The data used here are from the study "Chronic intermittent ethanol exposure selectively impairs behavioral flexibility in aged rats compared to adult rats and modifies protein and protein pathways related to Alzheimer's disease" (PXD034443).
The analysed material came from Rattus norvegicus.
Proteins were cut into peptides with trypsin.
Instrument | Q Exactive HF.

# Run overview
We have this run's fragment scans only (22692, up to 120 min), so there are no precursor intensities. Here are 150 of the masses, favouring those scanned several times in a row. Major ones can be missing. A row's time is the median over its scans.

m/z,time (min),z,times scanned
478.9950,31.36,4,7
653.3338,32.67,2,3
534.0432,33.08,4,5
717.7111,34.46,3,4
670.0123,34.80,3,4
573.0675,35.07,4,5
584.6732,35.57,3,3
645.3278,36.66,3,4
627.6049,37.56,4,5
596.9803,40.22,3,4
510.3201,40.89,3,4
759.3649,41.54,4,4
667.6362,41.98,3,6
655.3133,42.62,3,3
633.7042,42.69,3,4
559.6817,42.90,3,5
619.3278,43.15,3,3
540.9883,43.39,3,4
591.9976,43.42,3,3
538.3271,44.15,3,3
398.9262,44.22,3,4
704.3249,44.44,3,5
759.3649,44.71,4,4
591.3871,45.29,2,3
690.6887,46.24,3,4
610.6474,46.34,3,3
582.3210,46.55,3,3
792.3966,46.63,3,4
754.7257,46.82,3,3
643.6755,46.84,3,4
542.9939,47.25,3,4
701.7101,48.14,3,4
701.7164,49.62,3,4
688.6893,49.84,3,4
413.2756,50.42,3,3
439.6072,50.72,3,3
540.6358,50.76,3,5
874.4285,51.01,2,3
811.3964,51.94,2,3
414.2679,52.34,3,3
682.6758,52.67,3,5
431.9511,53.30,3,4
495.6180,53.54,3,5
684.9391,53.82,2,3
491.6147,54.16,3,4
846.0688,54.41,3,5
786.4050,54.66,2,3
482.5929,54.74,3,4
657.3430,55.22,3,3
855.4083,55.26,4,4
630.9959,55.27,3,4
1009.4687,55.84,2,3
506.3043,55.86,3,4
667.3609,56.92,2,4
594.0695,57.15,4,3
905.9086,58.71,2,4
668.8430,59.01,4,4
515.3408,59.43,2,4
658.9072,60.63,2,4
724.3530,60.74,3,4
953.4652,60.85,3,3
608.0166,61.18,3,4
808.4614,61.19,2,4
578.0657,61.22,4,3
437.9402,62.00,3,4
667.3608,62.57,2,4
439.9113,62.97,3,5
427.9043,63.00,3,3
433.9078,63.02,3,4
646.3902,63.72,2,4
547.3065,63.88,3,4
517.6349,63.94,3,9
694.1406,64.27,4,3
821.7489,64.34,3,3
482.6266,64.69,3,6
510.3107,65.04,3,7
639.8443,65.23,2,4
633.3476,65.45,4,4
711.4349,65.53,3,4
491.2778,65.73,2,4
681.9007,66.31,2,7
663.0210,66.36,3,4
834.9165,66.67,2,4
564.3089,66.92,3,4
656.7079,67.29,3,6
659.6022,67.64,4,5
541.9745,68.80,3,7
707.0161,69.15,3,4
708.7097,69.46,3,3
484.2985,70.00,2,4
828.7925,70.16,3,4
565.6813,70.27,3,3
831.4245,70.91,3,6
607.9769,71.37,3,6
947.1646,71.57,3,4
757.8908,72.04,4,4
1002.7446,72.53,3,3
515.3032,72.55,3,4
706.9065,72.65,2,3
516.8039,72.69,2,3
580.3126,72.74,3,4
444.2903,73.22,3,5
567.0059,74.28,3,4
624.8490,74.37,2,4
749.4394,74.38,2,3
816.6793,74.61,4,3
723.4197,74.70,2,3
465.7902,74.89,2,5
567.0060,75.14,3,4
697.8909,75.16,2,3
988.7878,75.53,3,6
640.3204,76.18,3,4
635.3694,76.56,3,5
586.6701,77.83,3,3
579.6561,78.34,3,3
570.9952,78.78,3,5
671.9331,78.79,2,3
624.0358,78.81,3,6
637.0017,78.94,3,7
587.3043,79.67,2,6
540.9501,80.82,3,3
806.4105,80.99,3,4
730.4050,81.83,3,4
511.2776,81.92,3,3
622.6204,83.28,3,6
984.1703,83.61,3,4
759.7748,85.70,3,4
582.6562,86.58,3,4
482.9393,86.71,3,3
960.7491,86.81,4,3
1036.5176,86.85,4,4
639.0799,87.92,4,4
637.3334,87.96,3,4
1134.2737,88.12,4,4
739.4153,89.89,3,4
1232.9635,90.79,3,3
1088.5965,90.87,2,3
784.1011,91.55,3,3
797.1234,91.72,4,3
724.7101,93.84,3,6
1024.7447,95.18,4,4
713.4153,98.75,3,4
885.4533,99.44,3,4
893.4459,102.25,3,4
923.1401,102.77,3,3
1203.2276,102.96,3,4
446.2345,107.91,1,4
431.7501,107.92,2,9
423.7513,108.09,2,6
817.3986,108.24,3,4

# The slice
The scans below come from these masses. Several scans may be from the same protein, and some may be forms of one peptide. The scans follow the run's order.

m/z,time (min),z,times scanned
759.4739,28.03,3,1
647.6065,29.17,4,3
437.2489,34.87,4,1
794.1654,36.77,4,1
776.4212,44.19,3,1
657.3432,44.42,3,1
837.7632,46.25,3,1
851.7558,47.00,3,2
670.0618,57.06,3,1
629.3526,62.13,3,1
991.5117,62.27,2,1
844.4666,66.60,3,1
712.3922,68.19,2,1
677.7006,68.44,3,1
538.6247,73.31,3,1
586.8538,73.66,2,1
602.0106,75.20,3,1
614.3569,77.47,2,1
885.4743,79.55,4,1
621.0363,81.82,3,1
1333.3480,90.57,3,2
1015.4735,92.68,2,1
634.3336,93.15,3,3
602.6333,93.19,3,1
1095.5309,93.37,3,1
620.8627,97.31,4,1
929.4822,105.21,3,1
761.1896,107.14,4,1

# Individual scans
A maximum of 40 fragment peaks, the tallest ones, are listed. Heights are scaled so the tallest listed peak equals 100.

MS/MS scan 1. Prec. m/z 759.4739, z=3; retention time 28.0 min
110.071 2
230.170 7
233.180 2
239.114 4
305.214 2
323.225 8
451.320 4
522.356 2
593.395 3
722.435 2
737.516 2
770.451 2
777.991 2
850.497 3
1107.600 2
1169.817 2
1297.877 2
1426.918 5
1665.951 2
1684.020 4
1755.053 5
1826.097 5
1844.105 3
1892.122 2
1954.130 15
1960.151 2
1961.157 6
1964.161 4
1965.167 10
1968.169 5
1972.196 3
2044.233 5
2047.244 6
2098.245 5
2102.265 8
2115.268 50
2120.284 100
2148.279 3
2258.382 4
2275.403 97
Possible identities:
1) (+304.21)-K(+304.21)K(+304.21)QEQEAAK(+304.21) - very likely
Protein: Cysteine--tRNA ligase, cytoplasmic (Cars1, A6HYC6)
Annotated peaks: b7 = 1755.05, b4 = 1426.92, b8 = 1826.10, b6 = 1684.02, y1 = 451.32, y3 = 593.40, y5 = 850.50, cleaved tag = 305.21, b2 = 1169.82, y4 = 722.44, b1 = 737.52, b3 = 1297.88, y2 = 522.36, y7 = 1107.60, y8++ = 770.45, b5++ = 777.99

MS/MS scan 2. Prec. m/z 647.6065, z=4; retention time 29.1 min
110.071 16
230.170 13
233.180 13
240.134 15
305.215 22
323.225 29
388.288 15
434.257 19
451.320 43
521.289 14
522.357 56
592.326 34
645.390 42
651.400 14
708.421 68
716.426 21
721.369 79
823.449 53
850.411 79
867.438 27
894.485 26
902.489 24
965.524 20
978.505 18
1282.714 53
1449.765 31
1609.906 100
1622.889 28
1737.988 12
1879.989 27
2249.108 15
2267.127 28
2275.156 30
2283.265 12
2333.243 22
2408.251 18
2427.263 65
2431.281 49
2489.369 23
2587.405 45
Possible identities:
1) ESAEEK(+304.21)PK(+304.21)DAADGEAK(+304.21) - near certain
Protein: Brain acid soluble protein 1 (Basp1, Q05175)
Annotated peaks: y10 = 1609.91, y4 = 708.42, y2 = 522.36, y5 = 823.45, precursor = 2587.41, y1 = 451.32, internal-PK(+304.21)D = 645.39, b9 = 1622.89, b12 = 1879.99, y6 = 894.49, internal-PK(+304.21)DAAD = 902.49, cleaved tag = 305.22, internal-PK(+304.21)DA = 716.43, y7 = 965.52, b6 = 978.51, y3 = 651.40, y13-NH3 = 2283.27

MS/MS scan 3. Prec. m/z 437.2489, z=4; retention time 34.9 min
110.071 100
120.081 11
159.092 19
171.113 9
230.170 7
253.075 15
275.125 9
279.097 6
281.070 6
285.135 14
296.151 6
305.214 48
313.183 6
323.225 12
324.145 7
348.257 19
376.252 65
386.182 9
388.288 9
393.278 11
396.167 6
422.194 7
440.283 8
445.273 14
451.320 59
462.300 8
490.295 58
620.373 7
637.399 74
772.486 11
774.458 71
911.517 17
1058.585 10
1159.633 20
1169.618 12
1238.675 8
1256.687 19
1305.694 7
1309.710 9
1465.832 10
Possible identities:
1) (+304.21)-ANPTFHHWK(+304.21) - near certain
Protein: Sprouty-related, EVH1 domain-containing protein 2 (Spred2, Q3C2P8)
Annotated peaks: imm(H) = 110.07, y2 = 637.40, y3 = 774.46, b1 = 376.25, y1 = 451.32, b2 = 490.30, cleaved tag = 305.21, y6 = 1159.63, y7 = 1256.69, a1 = 348.26, imm(W) = 159.09, y4 = 911.52, internal-FH = 285.14, imm(F) = 120.08, y5 = 1058.59, internal-HH = 275.13, internal-TFH = 386.18, y7-H2O = 1238.68, a2 = 462.30, y2-NH3 = 620.37, internal-FHH = 422.19, internal-HW = 324.15, internal-HW-CO = 296.15

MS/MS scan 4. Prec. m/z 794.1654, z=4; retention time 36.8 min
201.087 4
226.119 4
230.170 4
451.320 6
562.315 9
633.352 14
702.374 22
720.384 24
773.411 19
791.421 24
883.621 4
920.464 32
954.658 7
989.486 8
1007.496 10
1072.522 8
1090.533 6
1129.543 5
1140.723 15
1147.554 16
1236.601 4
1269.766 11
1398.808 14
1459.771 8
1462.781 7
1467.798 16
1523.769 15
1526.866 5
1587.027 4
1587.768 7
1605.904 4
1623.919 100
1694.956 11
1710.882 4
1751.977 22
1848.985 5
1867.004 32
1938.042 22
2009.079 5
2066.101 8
Possible identities:
1) (+304.21)-AGEASAESTGAADGAPQEEGEAK(+304.21)K(+304.21) - near certain
Protein: Brain acid soluble protein 1 (Basp1, Q05175)
Annotated peaks: y9 = 1623.92, y12 = 1867.00, b7 = 920.46, b6 = 791.42, b5 = 720.38, y11 = 1751.98, y13 = 1938.04, b5-H2O = 702.37, b6-H2O = 773.41, b10-H2O = 1147.55, y5 = 1140.72, b4 = 633.35, y7 = 1398.81, y6 = 1269.77, y10 = 1694.96, b8 = 1007.50, b3 = 562.32, b8-H2O = 989.49, y15 = 2066.10, y3 = 954.66, b9-H2O = 1090.53, y1 = 451.32, y12-H2O = 1848.99, y8 = 1526.87, y14 = 2009.08, b11 = 1236.60, internal-PQ = 226.12, y2 = 883.62, y9-H2O = 1605.90, internal-EA = 201.09

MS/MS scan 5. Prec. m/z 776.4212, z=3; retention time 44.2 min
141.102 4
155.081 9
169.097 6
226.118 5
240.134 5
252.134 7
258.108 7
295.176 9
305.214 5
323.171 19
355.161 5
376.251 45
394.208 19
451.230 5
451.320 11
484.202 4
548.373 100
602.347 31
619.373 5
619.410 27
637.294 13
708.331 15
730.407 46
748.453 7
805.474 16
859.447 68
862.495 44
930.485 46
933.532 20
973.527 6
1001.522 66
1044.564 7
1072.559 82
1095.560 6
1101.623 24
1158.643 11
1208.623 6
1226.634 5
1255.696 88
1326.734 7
Possible identities:
1) (+304.21)-APEQEAAAPGPAAGGEAPK(+304.21) - near certain
Protein: Brain acid soluble protein 1 (Basp1, Q05175)
Annotated peaks: y2 = 548.37, y11 = 1255.70, b8 = 1072.56, b5 = 859.45, b7 = 1001.52, b6 = 930.49, b4 = 730.41, b1 = 376.25, y6 = 862.50, b3 = 602.35, y3 = 619.41, y9 = 1101.62, y7 = 933.53, internal-APGP = 323.17, internal-PGPAA = 394.21, y5 = 805.47, y1 = 451.32, y10 = 1158.64, internal-PG = 155.08, internal-EQ = 258.11, y4 = 748.45, internal-PGP = 252.13, y12 = 1326.73, a8 = 1044.56, internal-AP = 169.10, a7 = 973.53, b10-H2O = 1208.62, internal-AAP = 240.13, internal-PEQ = 355.16, internal-APG = 226.12, internal-PGPAAG = 451.23, cleaved tag = 305.21, b10 = 1226.63, internal-AP-CO = 141.10, internal-PEQE = 484.20

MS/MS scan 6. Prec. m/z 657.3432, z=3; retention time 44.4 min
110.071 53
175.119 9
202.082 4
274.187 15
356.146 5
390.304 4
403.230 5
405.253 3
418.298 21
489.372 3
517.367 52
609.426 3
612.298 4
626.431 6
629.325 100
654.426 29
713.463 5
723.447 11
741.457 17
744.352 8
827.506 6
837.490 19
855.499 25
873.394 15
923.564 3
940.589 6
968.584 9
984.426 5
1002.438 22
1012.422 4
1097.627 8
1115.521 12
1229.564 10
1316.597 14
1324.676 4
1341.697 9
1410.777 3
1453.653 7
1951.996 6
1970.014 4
Possible identities:
1) (+304.21)-LVHSNLEEDPEEVR - near certain
Protein: Intraflagellar transport protein 22 homolog (Ift22, Q5FVJ7)
Annotated peaks: y5 = 629.33, imm(H) = 110.07, b2 = 517.37, b3 = 654.43, b5 = 855.50, y8 = 1002.44, b1 = 418.30, b5-H2O = 837.49, b4 = 741.46, y7 = 873.39, y2 = 274.19, y11 = 1316.60, y9 = 1115.52, b4-H2O = 723.45, y10 = 1229.56, b9 = 1341.70, y1 = 175.12, b6 = 968.58, y6 = 744.35, b7 = 1097.63, y12 = 1453.65, a5 = 827.51, a3 = 626.43, a6 = 940.59, a4 = 713.46, y3 = 403.23, internal-PEE = 356.15, y8-H2O = 984.43, y5-NH3 = 612.30, internal-SN = 202.08, precursor = 1970.01, b9-NH3 = 1324.68, a1 = 390.30, a2 = 489.37

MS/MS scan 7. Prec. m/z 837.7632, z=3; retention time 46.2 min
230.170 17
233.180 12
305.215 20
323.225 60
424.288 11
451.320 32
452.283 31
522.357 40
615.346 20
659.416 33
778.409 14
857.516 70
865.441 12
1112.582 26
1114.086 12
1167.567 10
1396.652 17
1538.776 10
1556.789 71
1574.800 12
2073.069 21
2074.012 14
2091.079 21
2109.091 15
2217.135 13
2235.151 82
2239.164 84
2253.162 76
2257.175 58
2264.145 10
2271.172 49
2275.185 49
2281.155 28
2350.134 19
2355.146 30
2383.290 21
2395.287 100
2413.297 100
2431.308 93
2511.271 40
Possible identities: no peptide assigned

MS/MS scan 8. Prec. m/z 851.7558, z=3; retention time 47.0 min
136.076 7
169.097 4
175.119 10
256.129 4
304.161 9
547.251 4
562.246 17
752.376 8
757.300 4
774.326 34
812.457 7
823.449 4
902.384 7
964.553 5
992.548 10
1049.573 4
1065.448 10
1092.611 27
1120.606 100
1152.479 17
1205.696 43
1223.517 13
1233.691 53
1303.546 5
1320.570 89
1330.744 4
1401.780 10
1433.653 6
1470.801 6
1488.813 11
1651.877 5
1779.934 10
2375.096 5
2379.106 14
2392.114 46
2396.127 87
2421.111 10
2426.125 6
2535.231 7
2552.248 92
Possible identities:
1) (+304.21)-ARPEAYQIPASYQPDEEER - near certain
Protein: RanBP-type and C3HC4-type zinc finger-containing protein 1 (Rbck1, Q62921)
Annotated peaks: b7 = 1120.61, y11 = 1320.57, b8 = 1233.69, a8 = 1205.70, y6 = 774.33, a7 = 1092.61, y4 = 562.25, y9 = 1152.48, y10 = 1223.52, b11 = 1488.81, b6 = 992.55, y1 = 175.12, b10 = 1401.78, y8 = 1065.45, b13 = 1779.93, y2 = 304.16, b5-NH3 = 812.46, y7 = 902.38, imm(Y) = 136.08, y12 = 1433.65, b11-H2O = 1470.80, b12 = 1651.88, a6 = 964.55, y11-NH3 = 1303.55, internal-PAS = 256.13, b9 = 1330.74, internal-PA = 169.10, internal-PASYQ = 547.25, y6-NH3 = 757.30

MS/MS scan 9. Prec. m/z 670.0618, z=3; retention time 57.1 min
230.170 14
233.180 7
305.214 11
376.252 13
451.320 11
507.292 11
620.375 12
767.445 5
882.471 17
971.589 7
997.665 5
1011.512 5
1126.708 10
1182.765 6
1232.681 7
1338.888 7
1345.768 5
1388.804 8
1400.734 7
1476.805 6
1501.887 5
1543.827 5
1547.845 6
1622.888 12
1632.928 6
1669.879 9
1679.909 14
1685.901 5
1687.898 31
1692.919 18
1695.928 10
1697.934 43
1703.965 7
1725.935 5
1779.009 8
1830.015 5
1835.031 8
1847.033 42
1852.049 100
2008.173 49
Possible identities:
1) (+304.21)-AMLFDENK(+304.21)K(+304.21) - near certain
Protein: Serine/threonine-protein kinase MRCK beta (Cdc42bpb, Q7TT49)
Annotated peaks: precursor = 2008.17, b5 = 882.47, b1 = 376.25, b3 = 620.38, b2 = 507.29, y1 = 451.32, cleaved tag = 305.21, y4 = 1126.71, y6 = 1388.80, y8 = 1632.93, b6 = 1011.51, y3 = 997.67, y7 = 1501.89, b4 = 767.45

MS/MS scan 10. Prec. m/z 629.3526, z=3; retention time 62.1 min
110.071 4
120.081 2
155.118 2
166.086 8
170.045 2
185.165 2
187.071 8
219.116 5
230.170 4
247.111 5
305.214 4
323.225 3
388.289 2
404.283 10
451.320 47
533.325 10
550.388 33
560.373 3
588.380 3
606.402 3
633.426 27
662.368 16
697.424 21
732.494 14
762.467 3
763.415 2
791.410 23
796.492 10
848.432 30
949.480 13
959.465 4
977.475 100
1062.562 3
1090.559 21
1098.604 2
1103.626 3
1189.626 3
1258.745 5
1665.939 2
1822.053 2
Possible identities:
1) (+304.21)-VEEEGEIVM(+15.99)VK(+304.21) - near certain
Protein: Rap guanine nucleotide exchange factor 2 (Rapgef2, F1M386)
Annotated peaks: b6 = 977.48, y1 = 451.32, y2 = 550.39, b5 = 848.43, y3-CH4SO = 633.43, b4 = 791.41, y3 = 697.42, b7 = 1090.56, b3 = 662.37, y4-CH4SO = 732.49, a6 = 949.48, b1 = 404.28, b2 = 533.33, y4 = 796.49, internal-EG = 187.07, internal-VM(+15.99) = 247.11, internal-VM(+15.99)-CO = 219.12, cleaved tag = 305.21, b6-H2O = 959.47, a7 = 1062.56, b8 = 1189.63, a4 = 763.42

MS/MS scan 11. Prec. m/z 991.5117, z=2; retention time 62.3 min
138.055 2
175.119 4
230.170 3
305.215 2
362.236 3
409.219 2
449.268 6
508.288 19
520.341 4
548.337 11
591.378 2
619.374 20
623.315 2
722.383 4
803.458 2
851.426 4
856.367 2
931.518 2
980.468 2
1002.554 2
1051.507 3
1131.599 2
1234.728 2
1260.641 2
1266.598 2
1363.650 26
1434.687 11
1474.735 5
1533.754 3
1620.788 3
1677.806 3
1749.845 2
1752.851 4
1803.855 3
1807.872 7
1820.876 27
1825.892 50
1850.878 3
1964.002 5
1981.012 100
Possible identities:
1) (+304.21)-GSVAPSQAEEVDVFSR - near certain
Protein: AP2-associated protein kinase 1 (Aak1, A0A8I6A6D5)
Annotated peaks: y12 = 1363.65, b4 = 619.37, y4 = 508.29, y13 = 1434.69, b3 = 548.34, b2 = 449.27, b12 = 1474.74, y7 = 851.43, y6 = 722.38, y1 = 175.12, a3 = 520.34, y15 = 1620.79, y14 = 1533.75, y9 = 1051.51, b1 = 362.24, b10 = 1260.64, b7 = 931.52, y11 = 1266.60, y5 = 623.32, y3 = 409.22, cleaved tag = 305.22, y8 = 980.47, b9 = 1131.60, b8 = 1002.55, a4 = 591.38, b6 = 803.46

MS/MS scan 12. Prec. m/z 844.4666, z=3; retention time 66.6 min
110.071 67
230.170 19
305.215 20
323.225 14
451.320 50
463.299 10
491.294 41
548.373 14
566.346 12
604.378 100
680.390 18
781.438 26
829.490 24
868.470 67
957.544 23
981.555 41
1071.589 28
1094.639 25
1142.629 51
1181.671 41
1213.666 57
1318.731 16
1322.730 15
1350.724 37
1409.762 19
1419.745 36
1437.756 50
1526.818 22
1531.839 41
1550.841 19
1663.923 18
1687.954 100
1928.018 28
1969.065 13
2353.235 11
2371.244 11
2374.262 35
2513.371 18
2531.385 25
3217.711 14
Possible identities:
1) (+304.21)-WLPQQNAAHSLLSTNDK(+304.21) - near certain
Protein: Serine/threonine-protein phosphatase 2A 55 kDa regulatory subunit B gamma isoform (Ppp2r2c, P97888)
Annotated peaks: b2 = 604.38, imm(H) = 110.07, y5 = 868.47, b8 = 1213.67, b7 = 1142.63, y1 = 451.32, b10 = 1437.76, y6 = 981.56, y8 = 1181.67, b1 = 491.29, b9 = 1350.72, b10-H2O = 1419.75, y15 = 1928.02, b6 = 1071.59, y4 = 781.44, y7 = 1094.64, precursor = 2531.39, b4 = 829.49, b5 = 957.54, cleaved tag = 305.22, b11 = 1550.84, a10 = 1409.76, b12 = 1663.92, y3 = 680.39, y9 = 1318.73, a9 = 1322.73, y2 = 566.35, a1 = 463.30

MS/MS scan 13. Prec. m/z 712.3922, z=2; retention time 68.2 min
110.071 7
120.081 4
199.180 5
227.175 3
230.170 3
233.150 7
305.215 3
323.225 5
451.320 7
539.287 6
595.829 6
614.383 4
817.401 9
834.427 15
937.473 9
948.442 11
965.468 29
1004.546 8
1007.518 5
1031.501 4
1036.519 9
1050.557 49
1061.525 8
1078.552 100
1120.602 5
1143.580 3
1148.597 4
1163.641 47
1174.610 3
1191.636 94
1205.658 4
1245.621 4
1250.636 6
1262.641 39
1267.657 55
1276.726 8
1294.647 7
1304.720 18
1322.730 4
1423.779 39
Possible identities:
1) (+304.21)-DREEMLIIT - near certain
Protein: Intraflagellar transport protein 22 homolog (Ift22, Q5FVJ7)
Annotated peaks: b6 = 1078.55, b7 = 1191.64, a6 = 1050.56, a7 = 1163.64, precursor = 1423.78, b5 = 965.47, b8 = 1304.72, b4 = 834.43, b5-NH3 = 948.44, a5 = 937.47, b4-NH3 = 817.40, a8 = 1276.73, b6-NH3 = 1061.53, y8 = 1004.55, y2 = 233.15, internal-LI-CO = 199.18, b7-NH3 = 1174.61, internal-LI = 227.18, cleaved tag = 305.22

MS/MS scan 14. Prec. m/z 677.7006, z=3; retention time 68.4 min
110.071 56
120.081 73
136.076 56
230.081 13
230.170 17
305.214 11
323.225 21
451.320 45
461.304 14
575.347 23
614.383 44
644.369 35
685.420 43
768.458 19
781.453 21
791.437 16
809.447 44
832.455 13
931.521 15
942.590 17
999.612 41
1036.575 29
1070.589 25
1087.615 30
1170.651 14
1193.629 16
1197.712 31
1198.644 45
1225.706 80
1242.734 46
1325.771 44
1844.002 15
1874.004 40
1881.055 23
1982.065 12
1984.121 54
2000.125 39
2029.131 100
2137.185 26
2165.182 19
Possible identities:
1) (+304.21)-GVNSFQVYM(+15.99)AYK(+304.21) - near certain
Protein: Dihydropyrimidinase-related protein 1 (Crmp1, Q62950)
Annotated peaks: imm(F) = 120.08, imm(Y) = 136.08, y1 = 451.32, y2 = 614.38, b5 = 809.45, y3 = 685.42, b4-H2O = 644.37, b7 = 1036.58, b3 = 575.35, a5 = 781.45, y4-CH4SO = 768.46, b5-H2O = 791.44, y5-CH4SO = 931.52, b2 = 461.30, y4 = 832.46, cleaved tag = 305.21

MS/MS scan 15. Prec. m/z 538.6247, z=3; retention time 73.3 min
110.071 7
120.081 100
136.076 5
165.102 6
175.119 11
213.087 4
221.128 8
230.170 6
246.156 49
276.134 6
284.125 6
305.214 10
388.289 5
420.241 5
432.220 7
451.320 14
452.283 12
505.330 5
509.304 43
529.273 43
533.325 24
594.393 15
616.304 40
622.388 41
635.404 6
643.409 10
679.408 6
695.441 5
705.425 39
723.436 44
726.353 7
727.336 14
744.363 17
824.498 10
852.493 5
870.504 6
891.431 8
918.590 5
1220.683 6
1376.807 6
Possible identities:
1) (+304.21)-FGLTFQSPADAR - near certain
Protein: Sprouty-related, EVH1 domain-containing protein 2 (Spred2, Q3C2P8)
Annotated peaks: imm(F) = 120.08, y2 = 246.16, b4 = 723.44, b2 = 509.30, y5 = 529.27, b3 = 622.39, y6 = 616.30, b4-H2O = 705.43, y7 = 744.36, a3 = 594.39, y7-NH3 = 727.34, b1 = 452.28, y1 = 175.12, cleaved tag = 305.21, y8 = 891.43, y4 = 432.22, y7-H2O = 726.35, internal-PAD = 284.13, internal-FQ = 276.13, b5 = 870.50, a4 = 695.44, b5-H2O = 852.49

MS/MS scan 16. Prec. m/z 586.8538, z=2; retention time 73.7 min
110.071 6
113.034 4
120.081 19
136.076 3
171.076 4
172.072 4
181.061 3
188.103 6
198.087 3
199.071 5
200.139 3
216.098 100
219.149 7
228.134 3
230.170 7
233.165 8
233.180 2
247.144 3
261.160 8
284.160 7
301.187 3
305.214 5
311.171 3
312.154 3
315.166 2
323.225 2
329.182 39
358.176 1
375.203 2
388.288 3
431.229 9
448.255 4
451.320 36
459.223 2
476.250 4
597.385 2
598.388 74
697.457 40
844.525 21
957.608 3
Possible identities:
1) TNLFVFK(+304.21) - likely
2) TNIFVFK(+304.21) - long shot
The I/L forms fit the peaks equally well.
Protein: Rap guanine nucleotide exchange factor 2 (Rapgef2, F1M386)
Annotated peaks (first sequence): b2 = 216.10, y2 = 598.39, y3 = 697.46, b3 = 329.18, y1 = 451.32, y4 = 844.53, imm(F) = 120.08, internal-LF = 261.16, internal-LF-CO = 233.17, internal-FV-CO = 219.15, a2 = 188.10, cleaved tag = 305.21, b2-NH3 = 199.07, a4 = 448.26, b4 = 476.25, internal-FV = 247.14, b3-H2O = 311.17, internal-NL-CO = 200.14, b3-NH3 = 312.15, b2-H2O = 198.09, y5 = 957.61, a3 = 301.19, internal-NL = 228.13, internal-NLF = 375.20, b4-NH3 = 459.22

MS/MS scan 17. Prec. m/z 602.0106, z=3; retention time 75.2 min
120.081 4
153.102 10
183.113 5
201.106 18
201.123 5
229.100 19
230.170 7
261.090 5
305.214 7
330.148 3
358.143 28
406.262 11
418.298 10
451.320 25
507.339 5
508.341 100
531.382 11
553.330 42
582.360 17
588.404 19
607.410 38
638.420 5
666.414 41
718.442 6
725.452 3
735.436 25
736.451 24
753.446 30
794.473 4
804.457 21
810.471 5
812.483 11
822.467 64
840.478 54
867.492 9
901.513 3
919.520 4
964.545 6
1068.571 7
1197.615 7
Possible identities:
1) (+304.21)-TFLSSPMEVGK(+304.21) - near certain
Protein: Rap guanine nucleotide exchange factor 2 (Rapgef2, F1M386)
Annotated peaks: y2 = 508.34, b5-H2O = 822.47, b5 = 840.48, b2 = 553.33, b3 = 666.41, y3 = 607.41, b4 = 753.45, internal-PME = 358.14, b4-H2O = 735.44, y1 = 451.32, y4 = 736.45, internal-PM = 229.10, internal-PM-CO = 201.11, b1 = 406.26, a5 = 812.48, y5 = 867.49, b8 = 1197.62, b7 = 1068.57, cleaved tag = 305.21, y4-H2O = 718.44, y6 = 964.55, internal-ME = 261.09, a3 = 638.42, internal-LS = 201.12, internal-LS-H2O = 183.11, imm(F) = 120.08, b6-H2O = 919.52, a4 = 725.45

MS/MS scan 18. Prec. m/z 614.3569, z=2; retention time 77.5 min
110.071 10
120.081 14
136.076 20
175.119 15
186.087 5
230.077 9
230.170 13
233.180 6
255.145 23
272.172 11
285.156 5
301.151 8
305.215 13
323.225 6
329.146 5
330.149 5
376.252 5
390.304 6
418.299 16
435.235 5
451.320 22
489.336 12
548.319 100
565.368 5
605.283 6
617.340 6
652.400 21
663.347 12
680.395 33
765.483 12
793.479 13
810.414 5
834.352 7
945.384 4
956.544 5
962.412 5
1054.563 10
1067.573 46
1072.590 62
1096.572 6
Possible identities:
1) (+304.21)-IFN(+0.98)LYPR - near certain
Protein: Dihydropyrimidinase-related protein 1 (Crmp1, Q62950) (or a close relative)
Annotated peaks: y4 = 548.32, b3 = 680.40, y2-NH3 = 255.15, a3 = 652.40, imm(Y) = 136.08, b1 = 418.30, y1 = 175.12, imm(F) = 120.08, b4 = 793.48, cleaved tag = 305.22, a4 = 765.48, y5 = 663.35, y2 = 272.17, a1 = 390.30, y6 = 810.41, b5 = 956.54, b2 = 565.37, y3 = 435.24

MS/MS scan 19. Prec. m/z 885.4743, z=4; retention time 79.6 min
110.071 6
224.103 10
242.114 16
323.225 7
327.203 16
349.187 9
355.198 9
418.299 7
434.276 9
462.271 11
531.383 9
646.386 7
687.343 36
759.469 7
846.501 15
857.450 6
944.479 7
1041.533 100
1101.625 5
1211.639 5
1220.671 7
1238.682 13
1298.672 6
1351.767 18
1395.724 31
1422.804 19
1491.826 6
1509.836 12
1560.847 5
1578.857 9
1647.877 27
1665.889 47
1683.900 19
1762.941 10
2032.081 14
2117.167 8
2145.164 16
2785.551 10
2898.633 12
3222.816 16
Possible identities: no peptide assigned

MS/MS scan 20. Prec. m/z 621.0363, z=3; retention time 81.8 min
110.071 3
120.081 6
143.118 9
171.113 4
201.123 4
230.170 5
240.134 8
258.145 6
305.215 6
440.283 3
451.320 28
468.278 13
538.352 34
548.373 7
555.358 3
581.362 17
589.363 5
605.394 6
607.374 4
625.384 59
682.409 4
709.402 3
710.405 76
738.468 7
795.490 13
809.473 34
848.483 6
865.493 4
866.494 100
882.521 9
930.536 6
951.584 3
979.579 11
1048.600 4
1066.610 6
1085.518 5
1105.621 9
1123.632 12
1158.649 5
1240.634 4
Possible identities:
1) (+304.21)-YLEVGLSGLSSK(+304.21) - near certain
Protein: Voltage-gated potassium channel KCNC2 (Kcnc2, P22462) (or a close relative)
Annotated peaks: b5 = 866.49, b3 = 710.41, y3 = 625.38, b4 = 809.47, y2 = 538.35, y1 = 451.32, b2 = 581.36, b1 = 468.28, y5 = 795.49, b8 = 1123.63, b6 = 979.58, y6 = 882.52, internal-GL-CO = 143.12, b8-H2O = 1105.62, internal-GLS-H2O = 240.13, y4 = 738.47, b7 = 1066.61, b5-H2O = 848.48, internal-GLS = 258.15, cleaved tag = 305.22, internal-GL = 171.11, a3 = 682.41, b7-H2O = 1048.60, y3-H2O = 607.37, internal-LS = 201.12, y6-NH3 = 865.49, a6 = 951.58, a1 = 440.28

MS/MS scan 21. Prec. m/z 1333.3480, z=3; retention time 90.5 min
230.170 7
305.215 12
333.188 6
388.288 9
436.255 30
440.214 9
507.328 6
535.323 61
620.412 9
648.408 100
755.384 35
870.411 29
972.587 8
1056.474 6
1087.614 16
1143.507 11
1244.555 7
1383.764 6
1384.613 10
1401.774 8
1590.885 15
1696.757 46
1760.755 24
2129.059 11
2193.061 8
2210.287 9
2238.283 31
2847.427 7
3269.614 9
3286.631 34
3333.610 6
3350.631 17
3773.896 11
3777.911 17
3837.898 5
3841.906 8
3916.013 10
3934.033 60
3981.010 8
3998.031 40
Possible identities:
1) (+304.21)-MVIPGGIDVNTYLQK(+304.21)PSQGM(+15.99)TSADDFFQGTR - very likely
Protein: Dihydropyrimidinase-related protein 1 (Crmp1, Q62950)
Annotated peaks: b3 = 648.41, b2 = 535.32, y16-CH4SO = 1696.76, precursor = 3998.03, y6 = 755.38, y28-CH4SO = 3286.63, b15 = 2238.28, b1 = 436.26, y7 = 870.41, y16 = 1760.76, y28 = 3350.63, b8 = 1087.61, cleaved tag = 305.22, y10 = 1143.51, y17-CH4SO = 2129.06, y13-CH4SO = 1384.61, internal-PGGID = 440.21, a3 = 620.41, a15 = 2210.29, b11 = 1401.77, b7 = 972.59, y17 = 2193.06, y11 = 1244.56, y23-CH4SO = 2847.43, y28-NH3 = 3333.61, b11-H2O = 1383.76, a2 = 507.33, y9 = 1056.47, y3 = 333.19

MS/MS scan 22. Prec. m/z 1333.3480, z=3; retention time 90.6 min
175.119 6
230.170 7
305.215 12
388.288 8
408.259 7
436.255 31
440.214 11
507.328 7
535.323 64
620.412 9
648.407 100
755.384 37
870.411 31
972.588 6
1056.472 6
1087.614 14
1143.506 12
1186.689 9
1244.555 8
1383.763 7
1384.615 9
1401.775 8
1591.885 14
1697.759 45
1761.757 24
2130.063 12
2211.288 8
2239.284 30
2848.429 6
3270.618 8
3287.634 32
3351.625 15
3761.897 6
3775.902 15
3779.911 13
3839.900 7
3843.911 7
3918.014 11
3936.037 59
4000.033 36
The same precursor as scan 21 and at about the same time. Shared peaks include that scan's b7, b8, b11, y6, y7, y9, y10 and y11.
Possible identities:
1) (+304.21)-MVIPGGIDVNTYLQK(+304.21)PSQGM(+15.99)TSADDFFQGTR - very likely
Protein: Dihydropyrimidinase-related protein 1 (Crmp1, Q62950)
Annotated peaks: b3 = 648.41, b2 = 535.32, y6 = 755.38, b1 = 436.26, y7 = 870.41, b8 = 1087.61, y10 = 1143.51, cleaved tag = 305.22, internal-PGGID = 440.21, y13-CH4SO = 1384.62, a3 = 620.41, b9 = 1186.69, b11 = 1401.78, y11 = 1244.56, b11-H2O = 1383.76, a2 = 507.33, a1 = 408.26, b7 = 972.59, y1 = 175.12, y9 = 1056.47

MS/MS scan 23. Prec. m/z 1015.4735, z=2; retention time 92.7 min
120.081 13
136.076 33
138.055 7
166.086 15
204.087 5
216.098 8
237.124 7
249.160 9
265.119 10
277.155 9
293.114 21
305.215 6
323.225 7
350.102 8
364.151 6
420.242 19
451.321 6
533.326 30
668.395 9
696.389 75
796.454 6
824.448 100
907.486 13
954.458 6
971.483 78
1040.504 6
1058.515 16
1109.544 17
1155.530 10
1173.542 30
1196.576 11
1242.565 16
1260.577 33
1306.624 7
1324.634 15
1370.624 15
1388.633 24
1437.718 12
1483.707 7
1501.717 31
Possible identities:
1) (+304.21)-DLYQM(+15.99)SDSQLYEAF - near certain
Protein: Dihydropyrimidinase-related protein 1 (Crmp1, Q62950)
Annotated peaks: b4 = 824.45, b5 = 971.48, b3 = 696.39, b8 = 1260.58, imm(Y) = 136.08, b10 = 1501.72, b2 = 533.33, b7 = 1173.54, b9 = 1388.63, internal-YE = 293.11, b1 = 420.24, b7-CH4SO = 1109.54, b6 = 1058.52, b8-H2O = 1242.57, b9-CH4SO = 1324.63, y1 = 166.09, b9-H2O = 1370.62, b5-CH4SO = 907.49, imm(F) = 120.08, b10-CH4SO = 1437.72, b8-CH4SO = 1196.58, b7-H2O = 1155.53, internal-YE-CO = 265.12, a3 = 668.40, internal-LY-CO = 249.16, internal-LY = 277.16, internal-SQ = 216.10, internal-M(+15.99)SD = 350.10, y2 = 237.12, b10-H2O = 1483.71, a4 = 796.45, internal-YEA = 364.15, b5-NH3 = 954.46, b6-H2O = 1040.50, cleaved tag = 305.22

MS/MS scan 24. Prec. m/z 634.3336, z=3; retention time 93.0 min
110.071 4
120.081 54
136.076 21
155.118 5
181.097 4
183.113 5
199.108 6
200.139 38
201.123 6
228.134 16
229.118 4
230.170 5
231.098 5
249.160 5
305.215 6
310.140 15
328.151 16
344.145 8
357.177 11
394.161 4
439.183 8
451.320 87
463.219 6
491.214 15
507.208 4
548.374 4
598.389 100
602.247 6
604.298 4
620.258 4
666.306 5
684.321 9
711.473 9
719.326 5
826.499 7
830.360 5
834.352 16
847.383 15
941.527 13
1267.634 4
Possible identities:
1) NIEPTEYIDDLFK(+304.21) - near certain
Protein: Rap guanine nucleotide exchange factor 2 (Rapgef2, F1M386)
Annotated peaks: y2 = 598.39, y1 = 451.32, imm(F) = 120.08, a2 = 200.14, imm(Y) = 136.08, internal-EPT = 328.15, b2 = 228.13, internal-PTEY = 491.21, b7 = 847.38, internal-EPT-H2O = 310.14, y5 = 941.53, b3 = 357.18, y3 = 711.47, b6 = 684.32, internal-IDD = 344.15, y4 = 826.50, internal-PT = 199.11, internal-ID-CO = 201.12, cleaved tag = 305.22, internal-TE = 231.10, internal-PTEYID = 719.33, b6-H2O = 666.31, b7-NH3 = 830.36, internal-PT-H2O = 181.10, internal-YIDD = 507.21, internal-ID = 229.12, internal-TEY = 394.16, internal-PTEYI = 604.30

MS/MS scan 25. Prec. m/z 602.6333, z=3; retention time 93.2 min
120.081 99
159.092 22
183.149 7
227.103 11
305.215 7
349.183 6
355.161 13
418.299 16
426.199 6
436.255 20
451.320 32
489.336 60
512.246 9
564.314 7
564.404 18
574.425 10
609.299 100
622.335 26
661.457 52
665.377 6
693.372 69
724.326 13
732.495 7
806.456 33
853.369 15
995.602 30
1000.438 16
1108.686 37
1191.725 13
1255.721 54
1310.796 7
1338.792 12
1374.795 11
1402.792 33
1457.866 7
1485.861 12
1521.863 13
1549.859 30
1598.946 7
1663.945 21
Possible identities:
1) (+304.21)-MWALFEDPYSSR - near certain
Protein: Voltage-gated potassium channel KCNC2 (Kcnc2, P22462) (or a close relative)
Annotated peaks: y5 = 609.30, imm(F) = 120.08, b3 = 693.37, b4 = 806.46, b2 = 622.34, imm(W) = 159.09, b1 = 436.26, y8 = 1000.44, y7 = 853.37, y6 = 724.33, y4 = 512.25, cleaved tag = 305.22, a3 = 665.38, y3 = 349.18

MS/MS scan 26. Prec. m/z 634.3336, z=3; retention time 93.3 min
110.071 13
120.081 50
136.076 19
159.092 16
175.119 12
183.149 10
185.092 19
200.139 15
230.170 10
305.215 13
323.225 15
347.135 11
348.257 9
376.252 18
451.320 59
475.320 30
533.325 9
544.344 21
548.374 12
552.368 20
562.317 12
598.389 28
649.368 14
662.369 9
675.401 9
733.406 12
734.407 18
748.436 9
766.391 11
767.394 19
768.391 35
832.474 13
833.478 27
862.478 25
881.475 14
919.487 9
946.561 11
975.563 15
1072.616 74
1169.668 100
Possible identities:
1) NIEPTEYIDDLFK(+304.21) - toss-up
Protein: Rap guanine nucleotide exchange factor 2 (Rapgef2, F1M386), if the peptide is right
Annotated peaks: y1 = 451.32, imm(F) = 120.08, y2 = 598.39, imm(Y) = 136.08, a2 = 200.14, cleaved tag = 305.22

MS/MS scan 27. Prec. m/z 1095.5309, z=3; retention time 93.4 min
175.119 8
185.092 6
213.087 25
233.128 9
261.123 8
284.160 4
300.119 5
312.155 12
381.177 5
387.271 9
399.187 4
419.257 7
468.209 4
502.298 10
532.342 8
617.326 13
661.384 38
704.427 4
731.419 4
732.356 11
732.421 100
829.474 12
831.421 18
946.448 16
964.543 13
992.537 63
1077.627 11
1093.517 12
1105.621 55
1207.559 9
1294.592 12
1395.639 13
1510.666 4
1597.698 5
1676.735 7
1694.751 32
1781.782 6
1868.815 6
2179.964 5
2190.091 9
Possible identities:
1) (+304.21)-NLEAPYIPDVSSPSDTSNFDVDDDVLR - near certain
Protein: Serine/threonine-protein kinase MRCK beta (Cdc42bpb, Q7TT49)
Annotated peaks: b4 = 732.42, b6 = 992.54, b7 = 1105.62, b3 = 661.38, y15 = 1694.75, internal-PD = 213.09, y7 = 831.42, y8 = 946.45, y12 = 1395.64, a6 = 964.54, y5 = 617.33, y9 = 1093.52, y11 = 1294.59, internal-PDV = 312.16, b5 = 829.47, a7 = 1077.63, y6 = 732.36, y4 = 502.30, y3 = 387.27, internal-PY-CO = 233.13, y10 = 1207.56, b2 = 532.34, internal-PY = 261.12, y1 = 175.12, b1 = 419.26, y15-H2O = 1676.74, internal-SP = 185.09, y16 = 1781.78, y17 = 1868.82, internal-PSD = 300.12, y20 = 2179.96, y14 = 1597.70, y13 = 1510.67, a4 = 704.43, internal-PDVS = 399.19

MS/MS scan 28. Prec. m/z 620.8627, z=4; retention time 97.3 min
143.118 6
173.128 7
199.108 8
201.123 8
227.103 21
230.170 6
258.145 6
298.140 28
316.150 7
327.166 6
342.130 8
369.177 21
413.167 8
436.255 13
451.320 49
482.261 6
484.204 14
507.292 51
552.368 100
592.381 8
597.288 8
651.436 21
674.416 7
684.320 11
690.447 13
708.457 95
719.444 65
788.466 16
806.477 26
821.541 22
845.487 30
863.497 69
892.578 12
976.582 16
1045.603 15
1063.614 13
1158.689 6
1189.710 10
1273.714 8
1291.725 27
Possible identities:
1) (+304.21)-MALVSGISLDPEAAIGVTK(+304.21) - near certain
Protein: Syntaxin 16 (Stx16, D3Z9R7)
Annotated peaks: y2 = 552.37, y4 = 708.46, b6 = 863.50, b4 = 719.44, b2 = 507.29, y1 = 451.32, b6-H2O = 845.49, internal-PEA = 298.14, b10 = 1291.73, b5 = 806.48, y5 = 821.54, internal-PE = 227.10, internal-PEAA = 369.18, y3 = 651.44, b7 = 976.58, b5-H2O = 788.47, b8-H2O = 1045.60, b8 = 1063.61, y4-H2O = 690.45, b1 = 436.26, y6 = 892.58, y9 = 1189.71, a3 = 592.38, internal-DPEA = 413.17, internal-IS = 201.12, b10-H2O = 1273.71, internal-DPE = 342.13, internal-PE-CO = 199.11, internal-SLD = 316.15, internal-IS-CO = 173.13, internal-PEAAI = 482.26, b9-H2O = 1158.69, internal-SGI = 258.15

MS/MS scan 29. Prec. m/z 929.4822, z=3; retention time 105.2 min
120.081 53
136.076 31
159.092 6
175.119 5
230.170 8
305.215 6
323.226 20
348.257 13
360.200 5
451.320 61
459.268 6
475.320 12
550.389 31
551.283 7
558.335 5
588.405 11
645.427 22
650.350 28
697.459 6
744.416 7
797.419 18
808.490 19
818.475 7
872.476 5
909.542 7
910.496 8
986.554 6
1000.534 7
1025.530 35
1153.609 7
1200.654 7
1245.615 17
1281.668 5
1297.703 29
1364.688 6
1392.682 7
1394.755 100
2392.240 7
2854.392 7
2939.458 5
Possible identities:
1) (+304.21)-DMVFLDYGFPPSLQQWVVGQR - near certain
Protein: RanBP-type and C3HC4-type zinc finger-containing protein 1 (Rbck1, Q62921)
Annotated peaks: y12 = 1394.76, imm(F) = 120.08, b6 = 1025.53, imm(Y) = 136.08, y11 = 1297.70, b3 = 650.35, b4 = 797.42, b8 = 1245.62, b5 = 910.50, y10 = 1200.65, b2 = 551.28, y6 = 744.42, y8 = 1000.53, b9 = 1392.68, y4 = 459.27, a9 = 1364.69, cleaved tag = 305.22, imm(W) = 159.09, y7 = 872.48, y5 = 558.34, y1 = 175.12, y3 = 360.20

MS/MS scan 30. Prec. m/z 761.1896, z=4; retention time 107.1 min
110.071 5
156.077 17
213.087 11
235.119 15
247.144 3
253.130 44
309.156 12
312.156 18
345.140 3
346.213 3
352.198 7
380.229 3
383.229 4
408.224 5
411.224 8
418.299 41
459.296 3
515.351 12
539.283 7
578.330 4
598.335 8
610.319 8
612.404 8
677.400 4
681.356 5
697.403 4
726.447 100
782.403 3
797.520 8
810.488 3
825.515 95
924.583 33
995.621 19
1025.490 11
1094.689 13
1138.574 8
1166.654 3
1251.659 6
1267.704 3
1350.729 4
Possible identities:
1) (+304.21)-LPPNVVAVPDVVQAATGADILVFVVPH - near certain
Protein: Glycerol-3-phosphate dehydrogenase [NAD(+)], cytoplasmic (Gpd1, O35077)
Annotated peaks: b4 = 726.45, b5 = 825.52, y2 = 253.13, b1 = 418.30, b6 = 924.58, b7 = 995.62, internal-VPD = 312.16, y1 = 156.08, y2-H2O = 235.12, b8 = 1094.69, b2 = 515.35, internal-PPN = 309.16, internal-PD = 213.09, a5 = 797.52, b3 = 612.40, internal-VPDV = 411.22, y5 = 598.34, internal-PDVVQA = 610.32, y3 = 352.20, internal-PDVVQ = 539.28, internal-PPNV = 408.22, imm(H) = 110.07, y6 = 697.40, internal-PPNVVA = 578.33, internal-VF = 247.14, y7 = 810.49, internal-LVFV = 459.30, y12 = 1267.70, internal-TGAD = 345.14, y11 = 1166.65, internal-VFV = 346.21

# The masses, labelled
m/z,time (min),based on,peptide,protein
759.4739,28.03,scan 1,(+304.21)-K(+304.21)K(+304.21)QEQEAAK(+304.21),Cars1
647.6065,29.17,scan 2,ESAEEK(+304.21)PK(+304.21)DAADGEAK(+304.21),Basp1
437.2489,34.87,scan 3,(+304.21)-ANPTFHHWK(+304.21),Spred2
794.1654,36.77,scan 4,(+304.21)-AGEASAESTGAADGAPQEEGEAK(+304.21)K(+304.21),Basp1
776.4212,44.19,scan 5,(+304.21)-APEQEAAAPGPAAGGEAPK(+304.21),Basp1
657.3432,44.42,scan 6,(+304.21)-LVHSNLEEDPEEVR,Ift22
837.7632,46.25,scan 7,unassigned,-
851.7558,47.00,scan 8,(+304.21)-ARPEAYQIPASYQPDEEER,Rbck1
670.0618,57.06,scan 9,(+304.21)-AMLFDENK(+304.21)K(+304.21),Cdc42bpb
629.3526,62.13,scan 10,(+304.21)-VEEEGEIVM(+15.99)VK(+304.21),Rapgef2
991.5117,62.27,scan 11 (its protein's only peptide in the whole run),(+304.21)-GSVAPSQAEEVDVFSR,Aak1 (rests on one peptide)
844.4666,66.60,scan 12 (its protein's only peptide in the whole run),(+304.21)-WLPQQNAAHSLLSTNDK(+304.21),Ppp2r2c (rests on one peptide)
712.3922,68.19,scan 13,(+304.21)-DREEMLIIT,Ift22
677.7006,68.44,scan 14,(+304.21)-GVNSFQVYM(+15.99)AYK(+304.21),Crmp1
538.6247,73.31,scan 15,(+304.21)-FGLTFQSPADAR,Spred2
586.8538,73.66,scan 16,TNLFVFK(+304.21) (I or L uncertain),Rapgef2
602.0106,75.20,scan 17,(+304.21)-TFLSSPMEVGK(+304.21),Rapgef2
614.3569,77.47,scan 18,(+304.21)-IFN(+0.98)LYPR,Crmp1 (or a close relative)
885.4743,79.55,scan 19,unassigned,-
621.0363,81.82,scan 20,(+304.21)-YLEVGLSGLSSK(+304.21),Kcnc2 (or a close relative)
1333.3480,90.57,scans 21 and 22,(+304.21)-MVIPGGIDVNTYLQK(+304.21)PSQGM(+15.99)TSADDFFQGTR,Crmp1
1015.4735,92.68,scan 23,(+304.21)-DLYQM(+15.99)SDSQLYEAF,Crmp1
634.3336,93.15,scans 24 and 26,NIEPTEYIDDLFK(+304.21),Rapgef2
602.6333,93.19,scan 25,(+304.21)-MWALFEDPYSSR,Kcnc2 (or a close relative)
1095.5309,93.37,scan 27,(+304.21)-NLEAPYIPDVSSPSDTSNFDVDDDVLR,Cdc42bpb
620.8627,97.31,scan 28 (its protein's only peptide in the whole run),(+304.21)-MALVSGISLDPEAAIGVTK(+304.21),Stx16 (rests on one peptide)
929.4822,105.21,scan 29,(+304.21)-DMVFLDYGFPPSLQQWVVGQR,Rbck1
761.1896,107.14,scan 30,(+304.21)-LPPNVVAVPDVVQAATGADILVFVVPH,Gpd1

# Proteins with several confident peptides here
- Scans 2, 4 and 5: 3 peptides of Brain acid soluble protein 1 (Basp1, Q05175). These scans cover residues 53-68 and 104-146 of its 220 residues.
- Scans 3 and 15: 2 peptides of Sprouty-related, EVH1 domain-containing protein 2 (Spred2, Q3C2P8). These scans cover residues 84-92 and 98-109 of its 410 residues.
- Scans 6 and 13: 2 peptides of Intraflagellar transport protein 22 homolog (Ift22, Q5FVJ7). These scans cover residues 145-158 and 177-185 of its 185 residues.
- Scans 8 and 29: 2 peptides of RanBP-type and C3HC4-type zinc finger-containing protein 1 (Rbck1, Q62921). These scans cover residues 86-106 and 217-235 of its 508 residues.
- Scans 9 and 27: 2 peptides of Serine/threonine-protein kinase MRCK beta (Cdc42bpb, Q7TT49). These scans cover residues 352-378 and 767-775 of its 1713 residues.
- Scans 10, 16, 17 and 24: 4 peptides of Rap guanine nucleotide exchange factor 2 (Rapgef2, F1M386). These scans cover residues 245-255, 304-314, 465-471 and 735-747 of its 1496 residues. Scan 26 may belong here too.
- Scans 14, 18, 21, 22 and 23: 4 peptides of Dihydropyrimidinase-related protein 1 (Crmp1, Q62950). These scans cover residues 64-94, 160-185 and 391-397 of its 572 residues. 1 of the peptides could also come from a close relative.
- Scans 20 and 25: 2 peptides of Voltage-gated potassium channel KCNC2 (Kcnc2, P22462). These scans cover residues 215-226 and 327-338 of its 638 residues. Each could also come from a close relative.